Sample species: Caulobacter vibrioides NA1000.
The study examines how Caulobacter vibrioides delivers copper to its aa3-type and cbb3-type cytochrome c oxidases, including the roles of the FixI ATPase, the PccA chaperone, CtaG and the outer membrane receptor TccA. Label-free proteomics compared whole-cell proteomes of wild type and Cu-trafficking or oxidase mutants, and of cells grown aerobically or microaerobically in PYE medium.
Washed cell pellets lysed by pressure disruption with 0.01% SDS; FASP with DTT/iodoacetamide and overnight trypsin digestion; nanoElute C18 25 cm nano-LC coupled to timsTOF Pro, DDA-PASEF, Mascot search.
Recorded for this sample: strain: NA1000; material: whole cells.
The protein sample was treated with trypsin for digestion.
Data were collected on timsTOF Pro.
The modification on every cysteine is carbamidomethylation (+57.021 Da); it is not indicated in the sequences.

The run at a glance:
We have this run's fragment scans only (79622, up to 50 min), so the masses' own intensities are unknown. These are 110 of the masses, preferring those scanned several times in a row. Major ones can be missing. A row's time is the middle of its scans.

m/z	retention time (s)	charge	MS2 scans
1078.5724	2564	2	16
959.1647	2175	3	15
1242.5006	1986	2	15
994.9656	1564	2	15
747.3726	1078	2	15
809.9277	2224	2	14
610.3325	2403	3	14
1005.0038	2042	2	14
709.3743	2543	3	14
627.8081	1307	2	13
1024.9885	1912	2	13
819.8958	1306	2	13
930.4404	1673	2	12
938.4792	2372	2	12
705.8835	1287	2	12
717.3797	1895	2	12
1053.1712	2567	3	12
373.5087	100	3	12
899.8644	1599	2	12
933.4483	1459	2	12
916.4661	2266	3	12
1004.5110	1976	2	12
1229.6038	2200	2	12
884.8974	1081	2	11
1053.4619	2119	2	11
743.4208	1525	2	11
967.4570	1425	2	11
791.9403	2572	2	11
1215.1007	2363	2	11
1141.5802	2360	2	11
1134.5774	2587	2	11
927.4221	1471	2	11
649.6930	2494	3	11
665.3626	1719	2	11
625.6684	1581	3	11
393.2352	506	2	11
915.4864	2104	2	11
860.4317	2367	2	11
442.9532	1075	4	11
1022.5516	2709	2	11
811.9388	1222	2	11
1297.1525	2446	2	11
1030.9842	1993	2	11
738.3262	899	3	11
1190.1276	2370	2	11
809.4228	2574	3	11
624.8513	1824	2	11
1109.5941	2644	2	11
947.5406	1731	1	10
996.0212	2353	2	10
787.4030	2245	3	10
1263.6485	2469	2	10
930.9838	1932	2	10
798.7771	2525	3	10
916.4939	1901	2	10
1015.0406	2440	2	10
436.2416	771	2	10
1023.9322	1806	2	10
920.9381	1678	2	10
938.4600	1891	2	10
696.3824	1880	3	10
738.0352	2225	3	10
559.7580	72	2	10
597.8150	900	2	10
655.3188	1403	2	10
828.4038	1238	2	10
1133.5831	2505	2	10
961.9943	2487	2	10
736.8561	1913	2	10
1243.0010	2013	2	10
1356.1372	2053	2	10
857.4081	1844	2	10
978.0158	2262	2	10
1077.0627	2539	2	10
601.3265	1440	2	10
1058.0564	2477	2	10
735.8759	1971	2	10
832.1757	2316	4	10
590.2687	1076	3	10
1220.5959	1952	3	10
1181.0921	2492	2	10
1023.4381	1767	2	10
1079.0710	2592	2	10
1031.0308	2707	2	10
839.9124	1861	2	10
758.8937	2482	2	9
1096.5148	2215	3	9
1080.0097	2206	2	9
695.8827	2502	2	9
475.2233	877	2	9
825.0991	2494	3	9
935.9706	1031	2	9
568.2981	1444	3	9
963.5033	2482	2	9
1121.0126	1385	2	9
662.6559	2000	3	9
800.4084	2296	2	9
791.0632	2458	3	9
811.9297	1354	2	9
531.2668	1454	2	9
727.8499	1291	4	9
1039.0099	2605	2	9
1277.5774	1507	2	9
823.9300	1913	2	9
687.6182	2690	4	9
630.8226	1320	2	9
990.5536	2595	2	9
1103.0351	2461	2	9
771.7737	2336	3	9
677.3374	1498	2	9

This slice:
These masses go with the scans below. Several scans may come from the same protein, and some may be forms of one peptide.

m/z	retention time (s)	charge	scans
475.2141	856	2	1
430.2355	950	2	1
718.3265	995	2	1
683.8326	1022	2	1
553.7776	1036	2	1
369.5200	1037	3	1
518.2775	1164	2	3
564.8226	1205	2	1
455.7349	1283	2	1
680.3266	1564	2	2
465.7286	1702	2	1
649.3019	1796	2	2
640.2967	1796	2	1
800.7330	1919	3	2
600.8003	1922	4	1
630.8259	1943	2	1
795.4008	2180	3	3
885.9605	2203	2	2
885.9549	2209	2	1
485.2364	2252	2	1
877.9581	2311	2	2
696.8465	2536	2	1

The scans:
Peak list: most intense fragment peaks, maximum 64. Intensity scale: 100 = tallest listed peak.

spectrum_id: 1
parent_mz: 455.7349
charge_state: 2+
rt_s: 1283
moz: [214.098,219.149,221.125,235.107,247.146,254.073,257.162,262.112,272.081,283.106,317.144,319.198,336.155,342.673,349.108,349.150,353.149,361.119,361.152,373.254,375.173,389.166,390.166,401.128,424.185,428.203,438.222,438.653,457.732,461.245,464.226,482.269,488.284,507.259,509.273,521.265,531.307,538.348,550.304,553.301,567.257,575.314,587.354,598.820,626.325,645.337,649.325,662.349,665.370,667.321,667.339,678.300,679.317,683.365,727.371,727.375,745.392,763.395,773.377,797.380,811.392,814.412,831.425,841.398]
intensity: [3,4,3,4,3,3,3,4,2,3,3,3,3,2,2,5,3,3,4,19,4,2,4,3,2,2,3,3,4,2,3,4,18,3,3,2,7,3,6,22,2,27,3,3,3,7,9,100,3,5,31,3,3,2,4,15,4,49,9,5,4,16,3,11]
Matched peaks: 221.125 (a(2)) | 257.162 (y(2)-17) | 336.155 (b(3)) | 373.254 (y(3)) | 389.166 (internal SSDV) | 488.284 (y(4)) | 575.314 (y(5)) | 662.349 (y(6)) | 745.392 (y(7)-18) | 763.395 (y(7))
Sequence: FTSSDVVR, probability 99%

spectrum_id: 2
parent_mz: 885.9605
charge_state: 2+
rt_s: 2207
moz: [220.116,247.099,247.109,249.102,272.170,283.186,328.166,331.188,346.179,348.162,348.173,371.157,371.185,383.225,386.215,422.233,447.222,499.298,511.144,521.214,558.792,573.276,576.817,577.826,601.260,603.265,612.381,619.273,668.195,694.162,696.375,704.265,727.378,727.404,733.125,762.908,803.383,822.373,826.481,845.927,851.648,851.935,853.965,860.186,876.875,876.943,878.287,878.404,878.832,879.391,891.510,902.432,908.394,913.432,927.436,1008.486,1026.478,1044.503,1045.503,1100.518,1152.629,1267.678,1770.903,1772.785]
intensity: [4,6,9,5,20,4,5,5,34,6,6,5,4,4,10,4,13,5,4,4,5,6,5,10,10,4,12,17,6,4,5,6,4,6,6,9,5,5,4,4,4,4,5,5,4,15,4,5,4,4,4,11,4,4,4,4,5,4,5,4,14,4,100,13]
Matched peaks: 247.109 (b(2)) | 272.170 (y(2)) | 328.166 (b(3)-18) | 346.179 (b(3)) | 371.157 (internal TGDP) | 383.225 (b(4)-64) | 386.215 (y(3)) | 447.222 (b(4)) | 499.298 (y(4)) | 576.817 (y(10)^2) | 601.260 (b(6)-18) | 612.381 (y(5)) | 619.273 (b(6)) | 727.404 (y(6)) | 762.908 (y(14)^2) | 826.481 (y(7)) | 876.943 (prec-18^2) | 927.436 (b(9)-18) | 1026.478 (b(10)-18) | 1044.503 (b(10)) | 1045.503 (b(10)+i) | 1152.629 (y(10)) | 1267.678 (y(11)) | 1770.903 (prec)
Sequence: M(+15.99)VVTGDPTQVDLLNPR, probability 99%

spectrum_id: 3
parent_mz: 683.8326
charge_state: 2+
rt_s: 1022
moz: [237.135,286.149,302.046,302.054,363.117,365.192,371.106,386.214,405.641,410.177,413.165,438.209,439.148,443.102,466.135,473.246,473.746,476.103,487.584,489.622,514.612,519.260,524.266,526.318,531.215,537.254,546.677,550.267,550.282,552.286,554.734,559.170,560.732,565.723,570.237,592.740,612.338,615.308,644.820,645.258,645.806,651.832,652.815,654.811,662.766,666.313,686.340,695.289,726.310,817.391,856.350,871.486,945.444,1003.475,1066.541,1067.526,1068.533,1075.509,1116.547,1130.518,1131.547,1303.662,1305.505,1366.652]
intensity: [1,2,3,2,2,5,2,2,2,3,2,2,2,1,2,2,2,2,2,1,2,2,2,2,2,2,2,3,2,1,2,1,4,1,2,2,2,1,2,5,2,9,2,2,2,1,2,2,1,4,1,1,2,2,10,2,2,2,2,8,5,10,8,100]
Matched peaks: 237.135 (b(2)) | 365.192 (b(4)) | 537.254 (y(11)^2) | 550.267 (b(7)) | 615.308 (y(13)^2) | 651.832 (prec-64^2) | 817.391 (y(7)) | 945.444 (y(9)) | 1130.518 (y(12)) | 1366.652 (prec)
Sequence: HVGAGGAPSPM(+15.99)VDR, probability 90%

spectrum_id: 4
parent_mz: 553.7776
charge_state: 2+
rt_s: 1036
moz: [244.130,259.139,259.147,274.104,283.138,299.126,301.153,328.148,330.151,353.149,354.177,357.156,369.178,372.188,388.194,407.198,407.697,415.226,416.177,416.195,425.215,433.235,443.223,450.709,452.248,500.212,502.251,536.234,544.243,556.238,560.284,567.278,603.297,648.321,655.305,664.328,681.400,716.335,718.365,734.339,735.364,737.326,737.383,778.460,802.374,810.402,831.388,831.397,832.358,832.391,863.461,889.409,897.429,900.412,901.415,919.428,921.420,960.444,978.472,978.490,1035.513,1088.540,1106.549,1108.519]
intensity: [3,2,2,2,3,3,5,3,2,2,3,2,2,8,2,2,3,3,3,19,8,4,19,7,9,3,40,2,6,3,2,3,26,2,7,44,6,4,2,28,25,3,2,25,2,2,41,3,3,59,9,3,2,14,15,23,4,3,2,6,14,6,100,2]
Matched peaks: 301.153 (internal GDK) | 354.177 (b(4)-18) | 372.188 (b(4)) | 425.215 (b(5)-18) | 443.223 (b(5)) | 452.248 (y(4)) | 567.278 (y(5)) | 655.305 (b(7)) | 664.328 (y(6)) | 735.364 (y(7)) | 802.374 (b(8)) | 863.461 (y(8)) | 889.409 (b(9)) | 960.444 (b(10)) | 978.490 (y(9)) | 1035.513 (y(10)) | 1106.549 (prec)
Sequence: AGDKAPDFSAK, probability 99%
Likely interfering peptide: GESPMTPEEK, 2+, precursor 552.75. Ions: 274.104 (b(3)) | 502.251 (y(4)) | 603.297 (y(5)) | 734.339 (y(6)) | 831.388 (y(7))

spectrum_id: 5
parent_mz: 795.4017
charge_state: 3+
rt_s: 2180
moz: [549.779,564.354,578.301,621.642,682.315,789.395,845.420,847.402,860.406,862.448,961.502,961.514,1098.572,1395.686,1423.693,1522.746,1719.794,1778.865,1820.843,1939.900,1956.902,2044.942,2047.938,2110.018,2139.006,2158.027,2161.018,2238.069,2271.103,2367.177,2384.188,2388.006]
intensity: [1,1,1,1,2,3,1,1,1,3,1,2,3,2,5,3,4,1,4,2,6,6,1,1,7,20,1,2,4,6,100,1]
Matched peaks: 549.779 (b(10)^2) | 564.354 (b(5)) | 578.301 (y(11)^2) | 682.315 (y(19)^3) | 789.395 (prec-18^3) | 845.420 (y(8)-17) | 860.406 (y(16)^2) | 862.448 (y(8)) | 961.514 (y(9)) | 1098.572 (b(10)) | 1395.686 (a(13)) | 1423.693 (b(13)) | 1522.746 (b(14)) | 1719.794 (y(16)) | 1778.865 (b(16)) | 1820.843 (y(17)) | 1939.900 (y(18)-18) | 2044.942 (y(19)) | 2139.006 (b(20)) | 2158.027 (y(20)) | 2238.069 (b(21)) | 2271.103 (y(21)) | 2384.188 (prec)
Sequence: ILLSHTDGNFMGHVQQTMGAVK, probability 99%

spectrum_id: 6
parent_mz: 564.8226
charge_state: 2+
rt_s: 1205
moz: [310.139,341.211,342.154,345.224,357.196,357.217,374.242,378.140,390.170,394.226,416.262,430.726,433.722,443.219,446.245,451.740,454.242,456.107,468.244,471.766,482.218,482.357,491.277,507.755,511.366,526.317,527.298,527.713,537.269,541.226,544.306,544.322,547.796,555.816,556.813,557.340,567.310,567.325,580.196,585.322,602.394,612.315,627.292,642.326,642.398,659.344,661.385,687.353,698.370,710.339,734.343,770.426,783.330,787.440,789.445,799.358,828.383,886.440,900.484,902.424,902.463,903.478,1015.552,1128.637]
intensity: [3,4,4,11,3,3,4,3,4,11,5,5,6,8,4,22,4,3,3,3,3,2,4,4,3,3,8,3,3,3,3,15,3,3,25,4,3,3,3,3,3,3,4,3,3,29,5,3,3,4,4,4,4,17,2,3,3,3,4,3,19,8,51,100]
Matched peaks: 345.224 (y(3)) | 357.196 (b(6)^2) | 394.226 (y(7)^2) | 416.262 (y(4)) | 443.219 (y(8)-17^2) | 451.740 (y(8)^2) | 527.298 (y(5)-17) | 544.322 (y(5)) | 555.816 (prec-18^2) | 567.310 (b(5)-18) | 585.322 (b(5)) | 642.326 (y(6)-17) | 659.344 (y(6)) | 770.426 (y(7)-17) | 787.440 (y(7)) | 902.463 (y(8)) | 1015.552 (y(9)) | 1128.637 (prec)
Sequence: ILDKDQAGLR, probability 99%

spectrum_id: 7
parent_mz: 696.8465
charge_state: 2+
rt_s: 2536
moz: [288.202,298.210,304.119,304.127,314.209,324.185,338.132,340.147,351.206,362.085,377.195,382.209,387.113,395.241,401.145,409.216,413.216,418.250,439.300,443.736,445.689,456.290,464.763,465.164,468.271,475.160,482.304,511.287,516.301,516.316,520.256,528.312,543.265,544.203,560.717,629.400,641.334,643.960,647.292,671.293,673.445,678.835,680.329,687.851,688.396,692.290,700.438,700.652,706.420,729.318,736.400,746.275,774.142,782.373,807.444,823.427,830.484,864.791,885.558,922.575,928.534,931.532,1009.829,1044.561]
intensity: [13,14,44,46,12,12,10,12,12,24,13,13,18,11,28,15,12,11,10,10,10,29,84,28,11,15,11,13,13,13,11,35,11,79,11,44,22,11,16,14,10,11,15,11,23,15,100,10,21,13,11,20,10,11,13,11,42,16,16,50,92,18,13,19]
Matched peaks: 288.202 (y(2)) | 465.164 (b(4)) | 516.316 (y(4)) | 544.203 (b(5)-18) | 629.400 (y(5)) | 641.334 (internal PMALVE) | 700.438 (y(6)) | 928.534 (y(8))
Sequence: EGYDPMALVEIR, probability 90%

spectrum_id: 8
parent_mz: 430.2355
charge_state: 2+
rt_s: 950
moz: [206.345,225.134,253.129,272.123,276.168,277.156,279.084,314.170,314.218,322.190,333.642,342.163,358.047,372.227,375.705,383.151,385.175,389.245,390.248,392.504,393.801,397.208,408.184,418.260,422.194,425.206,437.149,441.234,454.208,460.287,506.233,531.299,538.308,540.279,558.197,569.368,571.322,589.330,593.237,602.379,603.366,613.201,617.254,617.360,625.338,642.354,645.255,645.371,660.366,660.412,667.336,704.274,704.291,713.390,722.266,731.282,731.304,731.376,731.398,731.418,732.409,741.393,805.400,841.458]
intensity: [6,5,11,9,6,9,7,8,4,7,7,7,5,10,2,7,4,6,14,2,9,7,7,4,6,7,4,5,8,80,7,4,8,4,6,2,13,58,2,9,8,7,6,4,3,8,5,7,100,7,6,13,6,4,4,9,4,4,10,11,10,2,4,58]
Matched peaks: 253.129 (b(3)-18) | 272.123 (internal AAE) | 276.168 (y(2)) | 314.170 (internal EAL) | 372.227 (y(3)-17) | 383.151 (b(4)-17) | 389.245 (y(3)) | 460.287 (y(4)) | 571.322 (y(5)-18) | 589.330 (y(5)) | 642.354 (y(6)-18) | 660.366 (y(6)) | 667.336 (b(7)-18) | 713.390 (y(7)-18) | 731.398 (y(7))
Sequence: QAAEALTR, probability 99%

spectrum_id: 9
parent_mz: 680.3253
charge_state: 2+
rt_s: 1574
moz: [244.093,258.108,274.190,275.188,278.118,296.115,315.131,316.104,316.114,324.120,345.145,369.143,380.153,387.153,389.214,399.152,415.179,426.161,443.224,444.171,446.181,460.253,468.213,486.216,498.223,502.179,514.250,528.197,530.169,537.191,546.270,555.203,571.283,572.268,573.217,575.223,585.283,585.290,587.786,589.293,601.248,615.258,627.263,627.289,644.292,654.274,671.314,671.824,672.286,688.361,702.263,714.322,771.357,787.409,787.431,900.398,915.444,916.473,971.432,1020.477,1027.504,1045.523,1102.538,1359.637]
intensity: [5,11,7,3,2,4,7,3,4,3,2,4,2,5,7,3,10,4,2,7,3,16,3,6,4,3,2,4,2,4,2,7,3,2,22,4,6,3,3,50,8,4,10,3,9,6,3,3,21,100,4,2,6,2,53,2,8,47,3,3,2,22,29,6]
Matched peaks: 244.093 (internal DAG) | 258.108 (b(3)) | 274.190 (y(2)) | 315.131 (b(4)) | 316.114 (internal GEE) | 387.153 (internal AGEE) | 389.214 (y(3)) | 426.161 (b(5)-18) | 443.224 (y(4)-17) | 444.171 (b(5)) | 460.253 (y(4)) | 514.250 (y(9)-18^2) | 555.203 (b(6)-18) | 571.283 (y(5)-18) | 572.268 (y(5)-17) | 573.217 (b(6)) | 589.293 (y(5)) | 644.292 (a(7)) | 654.274 (b(7)-18) | 671.314 (prec-18^2) | 672.286 (b(7)) | 688.361 (y(6)) | 771.357 (b(8)) | 787.431 (y(7)) | 900.398 (b(9)) | 916.473 (y(8)) | 971.432 (b(10)) | 1027.504 (y(9)-18) | 1045.523 (y(9)) | 1102.538 (y(10)) | 1359.637 (prec)
Sequence: ADAGEEVVEADVR, probability 99%

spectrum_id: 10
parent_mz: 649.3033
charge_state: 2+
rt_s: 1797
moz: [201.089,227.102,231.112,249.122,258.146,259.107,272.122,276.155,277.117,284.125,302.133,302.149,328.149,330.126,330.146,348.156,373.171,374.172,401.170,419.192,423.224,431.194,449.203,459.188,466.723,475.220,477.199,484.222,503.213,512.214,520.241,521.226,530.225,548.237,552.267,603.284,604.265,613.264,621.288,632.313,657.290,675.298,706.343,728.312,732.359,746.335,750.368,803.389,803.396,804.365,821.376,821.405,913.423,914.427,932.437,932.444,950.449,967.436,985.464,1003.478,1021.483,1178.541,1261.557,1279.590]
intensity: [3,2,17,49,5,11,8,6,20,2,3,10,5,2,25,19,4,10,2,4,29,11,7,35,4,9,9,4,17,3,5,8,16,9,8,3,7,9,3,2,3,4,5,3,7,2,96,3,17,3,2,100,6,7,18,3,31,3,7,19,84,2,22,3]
Matched peaks: 201.089 (internal AE) | 227.102 (internal PE) | 249.122 (a(2)) | 258.146 (y(2)-18) | 259.107 (b(2)-18) | 272.122 (internal AEA) | 276.155 (y(2)) | 277.117 (b(2)) | 284.125 (internal EAT-18) | 302.133 (internal EAT) | 328.149 (internal TPE) | 330.146 (b(3)-18) | 348.156 (b(3)) | 373.171 (internal AEAT) | 374.172 (internal PEF) | 419.192 (internal FAEA) | 423.224 (y(3)) | 449.203 (a(4)) | 459.188 (b(4)-18) | 466.723 (y(8)-18^2) | 475.220 (internal TPEF) | 477.199 (b(4)) | 503.213 (internal PEFE) | 520.241 (a(5)) | 530.225 (b(5)-18) | 548.237 (b(5)) | 552.267 (y(4)) | 732.359 (y(6)-18) | 746.335 (b(7)) | 750.368 (y(6)) | 803.396 (y(7)-18) | 821.405 (y(7)) | 932.437 (y(8)-18) | 950.449 (y(8)) | 1003.478 (y(9)-18) | 1021.483 (y(9))
Sequence: EFAEATPEFEK, probability 98%

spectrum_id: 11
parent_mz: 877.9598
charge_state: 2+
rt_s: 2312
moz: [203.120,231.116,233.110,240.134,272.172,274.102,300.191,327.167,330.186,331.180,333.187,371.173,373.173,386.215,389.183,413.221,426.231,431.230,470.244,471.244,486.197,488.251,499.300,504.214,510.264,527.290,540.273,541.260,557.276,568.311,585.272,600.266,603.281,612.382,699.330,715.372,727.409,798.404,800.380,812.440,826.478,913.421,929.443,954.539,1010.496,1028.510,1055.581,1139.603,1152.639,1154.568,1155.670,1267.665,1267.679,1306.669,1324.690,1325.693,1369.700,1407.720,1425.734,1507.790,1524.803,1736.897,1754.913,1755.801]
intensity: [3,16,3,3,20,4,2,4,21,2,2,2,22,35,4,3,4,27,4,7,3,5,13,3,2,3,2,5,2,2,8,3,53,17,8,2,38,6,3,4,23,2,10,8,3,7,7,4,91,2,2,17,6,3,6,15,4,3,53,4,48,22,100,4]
Relative to scan 2, this peptide measures about 16.00 Da lighter. The peaks in common include that scan's y(2), y(3), y(4), y(5), y(6), y(7), y(10) and y(11). Shifted by that mass: scan 2's b(3) to 330.186, b(4) to 431.230, b(6) to 603.281, b(10) to 1028.510.
Matched peaks: 203.120 (a(2)) | 231.116 (b(2)) | 272.172 (y(2)) | 274.102 (internal TGD) | 300.191 (internal VVT) | 327.167 (internal PTQ) | 330.186 (b(3)) | 373.173 (internal VTGD) | 386.215 (y(3)) | 413.221 (b(4)-18) | 431.230 (b(4)) | 470.244 (b(5)-18) | 488.251 (b(5)) | 499.300 (y(4)) | 541.260 (internal PTQVD) | 568.311 (y(10)-17^2) | 585.272 (b(6)-18) | 603.281 (b(6)) | 612.382 (y(5)) | 727.409 (y(6)) | 812.440 (y(15)^2) | 826.478 (y(7)) | 929.443 (b(9)) | 954.539 (y(8)) | 1010.496 (b(10)-18) | 1028.510 (b(10)) | 1055.581 (y(9)) | 1152.639 (y(10)) | 1267.665 (y(11)) | 1306.669 (y(12)-18) | 1324.690 (y(12)) | 1369.700 (b(13)) | 1407.720 (y(13)-18) | 1425.734 (y(13)) | 1507.790 (y(14)-17) | 1524.803 (y(14)) | 1754.913 (prec)
Sequence: MVVTGDPTQVDLLNPR, probability 99%

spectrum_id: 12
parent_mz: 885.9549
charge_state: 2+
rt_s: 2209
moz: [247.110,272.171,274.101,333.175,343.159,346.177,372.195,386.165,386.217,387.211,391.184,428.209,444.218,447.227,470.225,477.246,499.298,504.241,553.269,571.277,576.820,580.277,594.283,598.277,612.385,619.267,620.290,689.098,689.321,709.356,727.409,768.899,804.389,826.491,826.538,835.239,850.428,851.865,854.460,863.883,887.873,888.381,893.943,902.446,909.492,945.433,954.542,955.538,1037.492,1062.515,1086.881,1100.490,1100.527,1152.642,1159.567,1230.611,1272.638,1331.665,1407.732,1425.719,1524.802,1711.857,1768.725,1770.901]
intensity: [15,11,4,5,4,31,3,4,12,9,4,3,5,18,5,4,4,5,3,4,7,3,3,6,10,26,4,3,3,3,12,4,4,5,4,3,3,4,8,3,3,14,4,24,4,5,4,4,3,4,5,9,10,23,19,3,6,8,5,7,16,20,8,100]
The same precursor as scan 2 and at about the same time. Recurring here: that scan's y(2), y(3), y(4), y(5), y(6), y(7), y(10) and y(10)^2.
Matched peaks: 247.110 (b(2)) | 272.171 (y(2)) | 274.101 (internal TGD) | 343.159 (internal QVD) | 346.177 (b(3)) | 386.217 (y(3)) | 447.227 (b(4)) | 499.298 (y(4)) | 504.241 (b(5)) | 576.820 (y(10)^2) | 612.385 (y(5)) | 619.267 (b(6)) | 727.409 (y(6)) | 826.491 (y(7)) | 945.433 (b(9)) | 954.542 (y(8)) | 955.538 (y(8)+i) | 1152.642 (y(10)) | 1272.638 (b(12)) | 1407.732 (y(13)-18) | 1425.719 (y(13)) | 1524.802 (y(14)) | 1770.901 (prec)
Sequence: M(+15.99)VVTGDPTQVDLLNPR, probability 99%

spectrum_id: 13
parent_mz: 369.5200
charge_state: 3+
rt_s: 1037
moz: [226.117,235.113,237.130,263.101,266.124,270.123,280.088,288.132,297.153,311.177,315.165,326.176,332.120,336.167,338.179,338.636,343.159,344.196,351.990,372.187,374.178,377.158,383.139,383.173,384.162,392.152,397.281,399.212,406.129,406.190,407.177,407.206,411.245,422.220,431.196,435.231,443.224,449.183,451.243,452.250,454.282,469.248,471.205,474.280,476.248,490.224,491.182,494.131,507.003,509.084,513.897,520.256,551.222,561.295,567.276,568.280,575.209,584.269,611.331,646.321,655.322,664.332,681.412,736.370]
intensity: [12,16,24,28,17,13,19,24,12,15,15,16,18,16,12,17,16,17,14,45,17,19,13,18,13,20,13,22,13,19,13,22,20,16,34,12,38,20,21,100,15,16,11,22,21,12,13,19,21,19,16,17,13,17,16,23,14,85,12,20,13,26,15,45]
Same neutral mass as scan 4, at another charge and at about the same time. Recurring here: that scan's b(4), b(5), y(4), y(5) and y(6).
Matched peaks: 372.187 (b(4)) | 443.224 (b(5)) | 452.250 (y(4)) | 567.276 (y(5)) | 646.321 (y(6)-18) | 664.332 (y(6))
Sequence: AGDKAPDFSAK, probability 90%

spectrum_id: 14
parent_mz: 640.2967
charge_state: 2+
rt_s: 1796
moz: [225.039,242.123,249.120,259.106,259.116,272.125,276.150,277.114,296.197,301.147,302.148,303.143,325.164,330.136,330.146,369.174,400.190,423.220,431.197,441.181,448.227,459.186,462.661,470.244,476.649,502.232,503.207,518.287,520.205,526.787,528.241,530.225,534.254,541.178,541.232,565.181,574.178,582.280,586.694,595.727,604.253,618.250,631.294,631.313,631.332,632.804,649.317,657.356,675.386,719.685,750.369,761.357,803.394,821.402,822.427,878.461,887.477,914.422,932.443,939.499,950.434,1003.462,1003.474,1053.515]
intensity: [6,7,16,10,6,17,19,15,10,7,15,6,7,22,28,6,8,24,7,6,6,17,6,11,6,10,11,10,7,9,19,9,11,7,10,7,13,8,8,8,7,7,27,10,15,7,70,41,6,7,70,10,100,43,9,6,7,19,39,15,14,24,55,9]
Relative to scan 10, this peptide measures about 18.01 Da lighter. Recurring here: scan 10's b(2), y(2), y(3), y(6) and y(7). Moved by the same mass: scan 10's b(4) to 459.186, b(5) to 530.225, y(8) to 932.443, y(9) to 1003.474.
Matched peaks: 249.120 (a(2)) | 259.106 (b(2)-18) | 276.150 (y(2)) | 277.114 (b(2)) | 325.164 (y(5)^2) | 330.146 (b(3)-18) | 423.220 (y(3)) | 441.181 (b(4)-18) | 459.186 (b(4)) | 502.232 (y(9)^2) | 530.225 (b(5)) | 534.254 (y(4)-18) | 631.294 (prec-18^2) | 631.313 (y(5)-18) | 649.317 (y(5)) | 750.369 (y(6)) | 803.394 (y(7)-18) | 821.402 (y(7)) | 914.422 (y(8)-18) | 932.443 (y(8)) | 1003.474 (y(9))
Sequence: EFAE(-18.01)ATPEFEK, probability 90%

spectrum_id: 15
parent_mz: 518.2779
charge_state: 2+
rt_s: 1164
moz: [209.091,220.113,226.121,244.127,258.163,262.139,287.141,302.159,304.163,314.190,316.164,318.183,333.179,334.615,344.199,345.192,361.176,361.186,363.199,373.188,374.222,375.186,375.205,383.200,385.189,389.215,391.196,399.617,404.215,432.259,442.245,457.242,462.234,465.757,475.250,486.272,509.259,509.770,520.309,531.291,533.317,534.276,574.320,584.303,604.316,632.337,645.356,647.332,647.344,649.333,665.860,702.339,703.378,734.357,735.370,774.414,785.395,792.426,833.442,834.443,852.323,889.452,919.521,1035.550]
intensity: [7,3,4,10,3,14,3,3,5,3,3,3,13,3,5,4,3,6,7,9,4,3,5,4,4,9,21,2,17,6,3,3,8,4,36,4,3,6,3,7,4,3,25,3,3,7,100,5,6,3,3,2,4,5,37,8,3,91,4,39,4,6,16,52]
Matched peaks: 226.121 (b(2)-18) | 244.127 (b(2)) | 262.139 (y(2)) | 318.183 (internal FAV) | 333.179 (y(3)) | 363.199 (a(3)) | 373.188 (b(3)-18) | 389.215 (internal FAVA) | 391.196 (b(3)) | 404.215 (y(4)) | 457.242 (y(5)-18) | 462.234 (b(4)) | 475.250 (y(5)) | 509.770 (prec-17^2) | 574.320 (y(6)) | 632.337 (b(6)) | 645.356 (y(7)) | 703.378 (b(7)) | 774.414 (b(8)) | 792.426 (y(8)) | 1035.550 (prec)
Sequence: DKFAVAAADK, probability 99%

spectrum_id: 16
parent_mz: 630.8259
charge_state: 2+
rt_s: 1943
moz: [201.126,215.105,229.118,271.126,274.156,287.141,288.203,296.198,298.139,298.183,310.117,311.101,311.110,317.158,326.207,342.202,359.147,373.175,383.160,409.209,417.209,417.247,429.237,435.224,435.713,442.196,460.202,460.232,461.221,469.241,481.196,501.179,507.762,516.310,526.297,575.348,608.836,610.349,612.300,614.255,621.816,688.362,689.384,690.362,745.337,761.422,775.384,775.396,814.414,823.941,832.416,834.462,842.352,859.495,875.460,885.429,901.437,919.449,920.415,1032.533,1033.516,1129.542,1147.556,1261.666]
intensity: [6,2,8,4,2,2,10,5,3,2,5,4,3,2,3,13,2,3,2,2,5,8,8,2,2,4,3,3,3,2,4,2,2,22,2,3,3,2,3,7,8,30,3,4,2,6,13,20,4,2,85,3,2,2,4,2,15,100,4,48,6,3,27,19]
Matched peaks: 201.126 (a(2)) | 215.105 (internal DV) | 229.118 (b(2)) | 288.203 (y(2)) | 342.202 (b(3)) | 373.175 (internal DISG) | 417.247 (y(3)) | 429.237 (b(4)) | 460.232 (y(9)^2) | 507.762 (y(10)-18^2) | 516.310 (y(4)) | 612.300 (b(7)-18) | 621.816 (prec-18^2) | 688.362 (y(6)) | 745.337 (b(8)) | 775.396 (y(7)) | 814.414 (y(8)-18) | 832.416 (y(8)) | 901.437 (y(9)-18) | 919.449 (y(9)) | 1032.533 (y(10)) | 1129.542 (y(11)-18) | 1147.556 (y(11))
Sequence: IDISGSGDVELR, probability 99%

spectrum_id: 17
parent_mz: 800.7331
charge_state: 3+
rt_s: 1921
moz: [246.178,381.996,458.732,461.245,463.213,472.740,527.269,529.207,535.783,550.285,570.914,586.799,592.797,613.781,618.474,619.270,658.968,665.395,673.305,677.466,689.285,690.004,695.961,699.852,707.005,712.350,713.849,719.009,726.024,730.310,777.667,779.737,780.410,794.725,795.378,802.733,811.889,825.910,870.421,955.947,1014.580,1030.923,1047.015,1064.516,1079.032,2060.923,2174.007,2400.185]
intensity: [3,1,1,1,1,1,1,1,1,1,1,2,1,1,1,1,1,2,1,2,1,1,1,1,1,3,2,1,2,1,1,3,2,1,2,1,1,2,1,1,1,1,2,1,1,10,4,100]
Matched peaks: 246.178 (y(2)) | 665.395 (b(6)) | 712.350 (b(13)^2) | 780.410 (b(7)) | 794.725 (prec-18^3) | 825.910 (b(15)^2) | 2060.923 (y(19)) | 2174.007 (y(20)) | 2400.185 (prec)
Sequence: ILLSHTDGNFMGHVQQTM(+15.99)GAVK, probability 85%; alternatively ILLSHTDGNFM(+15.99)GHVQQTMGAVK, probability 5%

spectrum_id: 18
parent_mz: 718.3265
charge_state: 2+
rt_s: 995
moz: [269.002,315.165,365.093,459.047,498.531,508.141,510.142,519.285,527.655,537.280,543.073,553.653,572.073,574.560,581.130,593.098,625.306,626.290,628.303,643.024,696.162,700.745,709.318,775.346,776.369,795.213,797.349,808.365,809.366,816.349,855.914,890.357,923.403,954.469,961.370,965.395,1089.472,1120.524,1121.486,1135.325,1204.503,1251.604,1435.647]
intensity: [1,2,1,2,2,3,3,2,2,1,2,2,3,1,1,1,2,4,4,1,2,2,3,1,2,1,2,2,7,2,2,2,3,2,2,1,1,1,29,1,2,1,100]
Matched peaks: 315.165 (b(3)) | 625.306 (y(11)^2) | 628.303 (b(6)) | 709.318 (prec-18^2) | 808.365 (y(7)) | 923.403 (y(8)) | 1089.472 (b(10)) | 1121.486 (y(10)) | 1204.503 (b(11)) | 1435.647 (prec)
Sequence: GEKPTDFQGEDGR, probability 99%

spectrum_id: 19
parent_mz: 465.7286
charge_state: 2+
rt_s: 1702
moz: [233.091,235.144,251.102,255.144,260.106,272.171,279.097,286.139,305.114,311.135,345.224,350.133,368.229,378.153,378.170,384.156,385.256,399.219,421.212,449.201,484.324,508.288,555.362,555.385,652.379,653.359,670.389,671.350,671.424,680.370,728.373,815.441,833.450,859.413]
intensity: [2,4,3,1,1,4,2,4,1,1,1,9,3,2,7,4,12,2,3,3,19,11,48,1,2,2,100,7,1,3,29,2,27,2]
Matched peaks: 260.106 (b(3)) | 345.224 (y(3)) | 508.288 (y(4)) | 671.350 (y(5)) | 728.373 (y(6)) | 859.413 (y(7))
Sequence: AMGYYLGR, probability 99%

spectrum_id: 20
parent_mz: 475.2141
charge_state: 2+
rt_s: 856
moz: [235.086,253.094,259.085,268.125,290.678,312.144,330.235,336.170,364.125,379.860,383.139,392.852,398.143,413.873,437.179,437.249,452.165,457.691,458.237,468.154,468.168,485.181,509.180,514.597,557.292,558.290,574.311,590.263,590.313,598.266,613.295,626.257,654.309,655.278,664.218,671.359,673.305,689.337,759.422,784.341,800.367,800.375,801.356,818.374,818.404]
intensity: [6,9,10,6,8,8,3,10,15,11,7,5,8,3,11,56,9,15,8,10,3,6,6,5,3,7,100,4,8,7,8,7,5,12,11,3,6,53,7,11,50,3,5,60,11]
Matched peaks: 253.094 (internal DH) | 336.170 (y(5)-18^2) | 437.249 (y(3)) | 557.292 (y(4)-17) | 574.311 (y(4)) | 689.337 (y(5)) | 800.367 (y(6)-18) | 801.356 (y(6)-17) | 818.374 (y(6))
Sequence: MEDHYVR, probability 95%

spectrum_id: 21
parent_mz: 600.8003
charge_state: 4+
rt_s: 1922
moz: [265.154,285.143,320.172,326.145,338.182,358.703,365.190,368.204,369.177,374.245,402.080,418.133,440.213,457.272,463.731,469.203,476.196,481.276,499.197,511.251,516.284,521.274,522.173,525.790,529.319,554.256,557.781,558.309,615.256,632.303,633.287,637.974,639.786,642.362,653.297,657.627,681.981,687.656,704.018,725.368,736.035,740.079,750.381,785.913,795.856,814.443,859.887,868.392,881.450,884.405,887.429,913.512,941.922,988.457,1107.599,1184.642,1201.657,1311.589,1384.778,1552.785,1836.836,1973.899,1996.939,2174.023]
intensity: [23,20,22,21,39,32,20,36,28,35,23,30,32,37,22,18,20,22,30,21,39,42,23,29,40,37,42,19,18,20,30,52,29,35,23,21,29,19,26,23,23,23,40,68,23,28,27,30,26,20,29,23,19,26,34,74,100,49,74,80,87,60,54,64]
Relative to scan 5, the neutral mass is about 15.99 Da heavier. Shifted by that mass, divided by the ion's charge: that scan's y(16)^2 to 868.392, y(17) to 1836.836, y(19)^3 to 687.656, y(20) to 2174.023.
Matched peaks: 320.172 (internal LSH-18) | 326.145 (internal SHT) | 338.182 (internal LSH) | 374.245 (y(4)) | 521.274 (y(5)) | 525.790 (y(10)-64^2) | 557.781 (y(10)^2) | 687.656 (y(19)^3) | 750.381 (y(7)) | 814.443 (y(8)-64) | 859.887 (y(16)-17^2) | 868.392 (y(16)^2) | 913.512 (y(9)-64) | 1836.836 (y(17)) | 1973.899 (y(18)) | 1996.939 (y(19)-64) | 2174.023 (y(20))
Sequence: ILLSHTDGNFMGHVQQTM(+15.99)GAVK, probability 90%

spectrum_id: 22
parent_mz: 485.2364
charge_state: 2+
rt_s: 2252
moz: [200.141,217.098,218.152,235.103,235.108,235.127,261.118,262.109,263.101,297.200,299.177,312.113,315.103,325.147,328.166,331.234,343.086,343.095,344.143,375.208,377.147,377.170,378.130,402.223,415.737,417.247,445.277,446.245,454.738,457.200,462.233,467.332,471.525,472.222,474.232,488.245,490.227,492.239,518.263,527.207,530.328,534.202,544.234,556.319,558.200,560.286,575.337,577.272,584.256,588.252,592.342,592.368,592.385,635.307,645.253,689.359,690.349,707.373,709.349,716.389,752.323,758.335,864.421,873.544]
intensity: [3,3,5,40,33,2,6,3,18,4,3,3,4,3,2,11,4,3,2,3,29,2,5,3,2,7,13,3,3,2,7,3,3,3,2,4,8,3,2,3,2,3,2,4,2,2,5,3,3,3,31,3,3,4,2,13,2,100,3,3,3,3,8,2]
Matched peaks: 200.141 (y(2)-18) | 218.152 (y(2)) | 235.108 (a(2)) | 263.101 (b(2)) | 331.234 (y(3)) | 377.147 (internal DFN) | 378.130 (b(3)) | 445.277 (y(4)) | 490.227 (internal DFNL) | 592.342 (y(5)) | 689.359 (y(6)-18) | 690.349 (y(6)-17) | 707.373 (y(6)) | 752.323 (b(6))
Sequence: DFDFNLAK, probability 99%

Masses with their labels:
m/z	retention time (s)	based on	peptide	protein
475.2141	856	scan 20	MEDHYVR	LytR/AlgR-family transcriptional regulator (A0A0H3CCC8)
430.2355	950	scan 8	QAAEALTR	DNA-directed DNA polymerase (A0A0H3CCP5)
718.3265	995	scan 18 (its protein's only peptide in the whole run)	GEKPTDFQGEDGR	Amino acid efflux permease (A0A0H3C9H5) (rests on one peptide)
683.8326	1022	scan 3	HVGAGGAPSPM(+15.99)VDR	Pectin lyase-related protein (A0A0H3CDA9)
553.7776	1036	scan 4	AGDKAPDFSAK	thioredoxin-dependent peroxiredoxin (A0A0H3C7B2)
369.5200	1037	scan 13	AGDKAPDFSAK	thioredoxin-dependent peroxiredoxin (A0A0H3C7B2)
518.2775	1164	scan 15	DKFAVAAADK	thioredoxin-dependent peroxiredoxin (A0A0H3C7B2)
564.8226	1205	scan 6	ILDKDQAGLR	pulE
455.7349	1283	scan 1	FTSSDVVR	phoH
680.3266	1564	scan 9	ADAGEEVVEADVR	phoH
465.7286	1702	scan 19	AMGYYLGR	DNA-directed DNA polymerase (A0A0H3CCP5)
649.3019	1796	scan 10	EFAEATPEFEK	thioredoxin-dependent peroxiredoxin (A0A0H3C7B2)
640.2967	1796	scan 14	EFAE(-18.01)ATPEFEK	thioredoxin-dependent peroxiredoxin (A0A0H3C7B2)
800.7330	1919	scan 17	ILLSHTDGNFMGHVQQTM(+15.99)GAVK (site uncertain)	thioredoxin-dependent peroxiredoxin (A0A0H3C7B2)
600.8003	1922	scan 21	ILLSHTDGNFMGHVQQTM(+15.99)GAVK	thioredoxin-dependent peroxiredoxin (A0A0H3C7B2)
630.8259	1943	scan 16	IDISGSGDVELR	Pectin lyase-related protein (A0A0H3CDA9)
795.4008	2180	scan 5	ILLSHTDGNFMGHVQQTMGAVK	thioredoxin-dependent peroxiredoxin (A0A0H3C7B2)
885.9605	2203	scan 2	M(+15.99)VVTGDPTQVDLLNPR	phoH
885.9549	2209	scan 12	M(+15.99)VVTGDPTQVDLLNPR	phoH
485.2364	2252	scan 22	DFDFNLAK	thioredoxin-dependent peroxiredoxin (A0A0H3C7B2)
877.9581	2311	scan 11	MVVTGDPTQVDLLNPR	phoH
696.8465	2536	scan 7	EGYDPMALVEIR	pulE

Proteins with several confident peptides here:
- Scans 1, 2, 9, 11 and 12: 3 peptides of PhoH-like protein (phoH, A0A0H3C556). These scans cover residues 67-79, 249-264 and 286-293 of its 314 residues.
- Scans 3 and 16: 2 peptides of Pectin lyase-related protein (CCNA_03521, A0A0H3CDA9). These scans cover residues 69-82 and 247-258 of its 278 residues.
- Scans 4, 5, 10, 13, 14, 15, 17, 21 and 22: 5 peptides of thioredoxin-dependent peroxiredoxin (CCNA_01745, A0A0H3C7B2). These scans cover residues 25-35, 42-49, 75-85, 111-120 and 150-171 of its 177 residues.
- Scans 6 and 7: 2 peptides of Type II secretion system protein E (pulE, A0A0H3C4M2). These scans cover residues 31-42 and 212-221 of its 491 residues.
- Scans 8 and 19: 2 peptides of DNA-directed DNA polymerase (CCNA_03867, A0A0H3CCP5). These scans cover residues 99-106 and 259-266 of its 350 residues.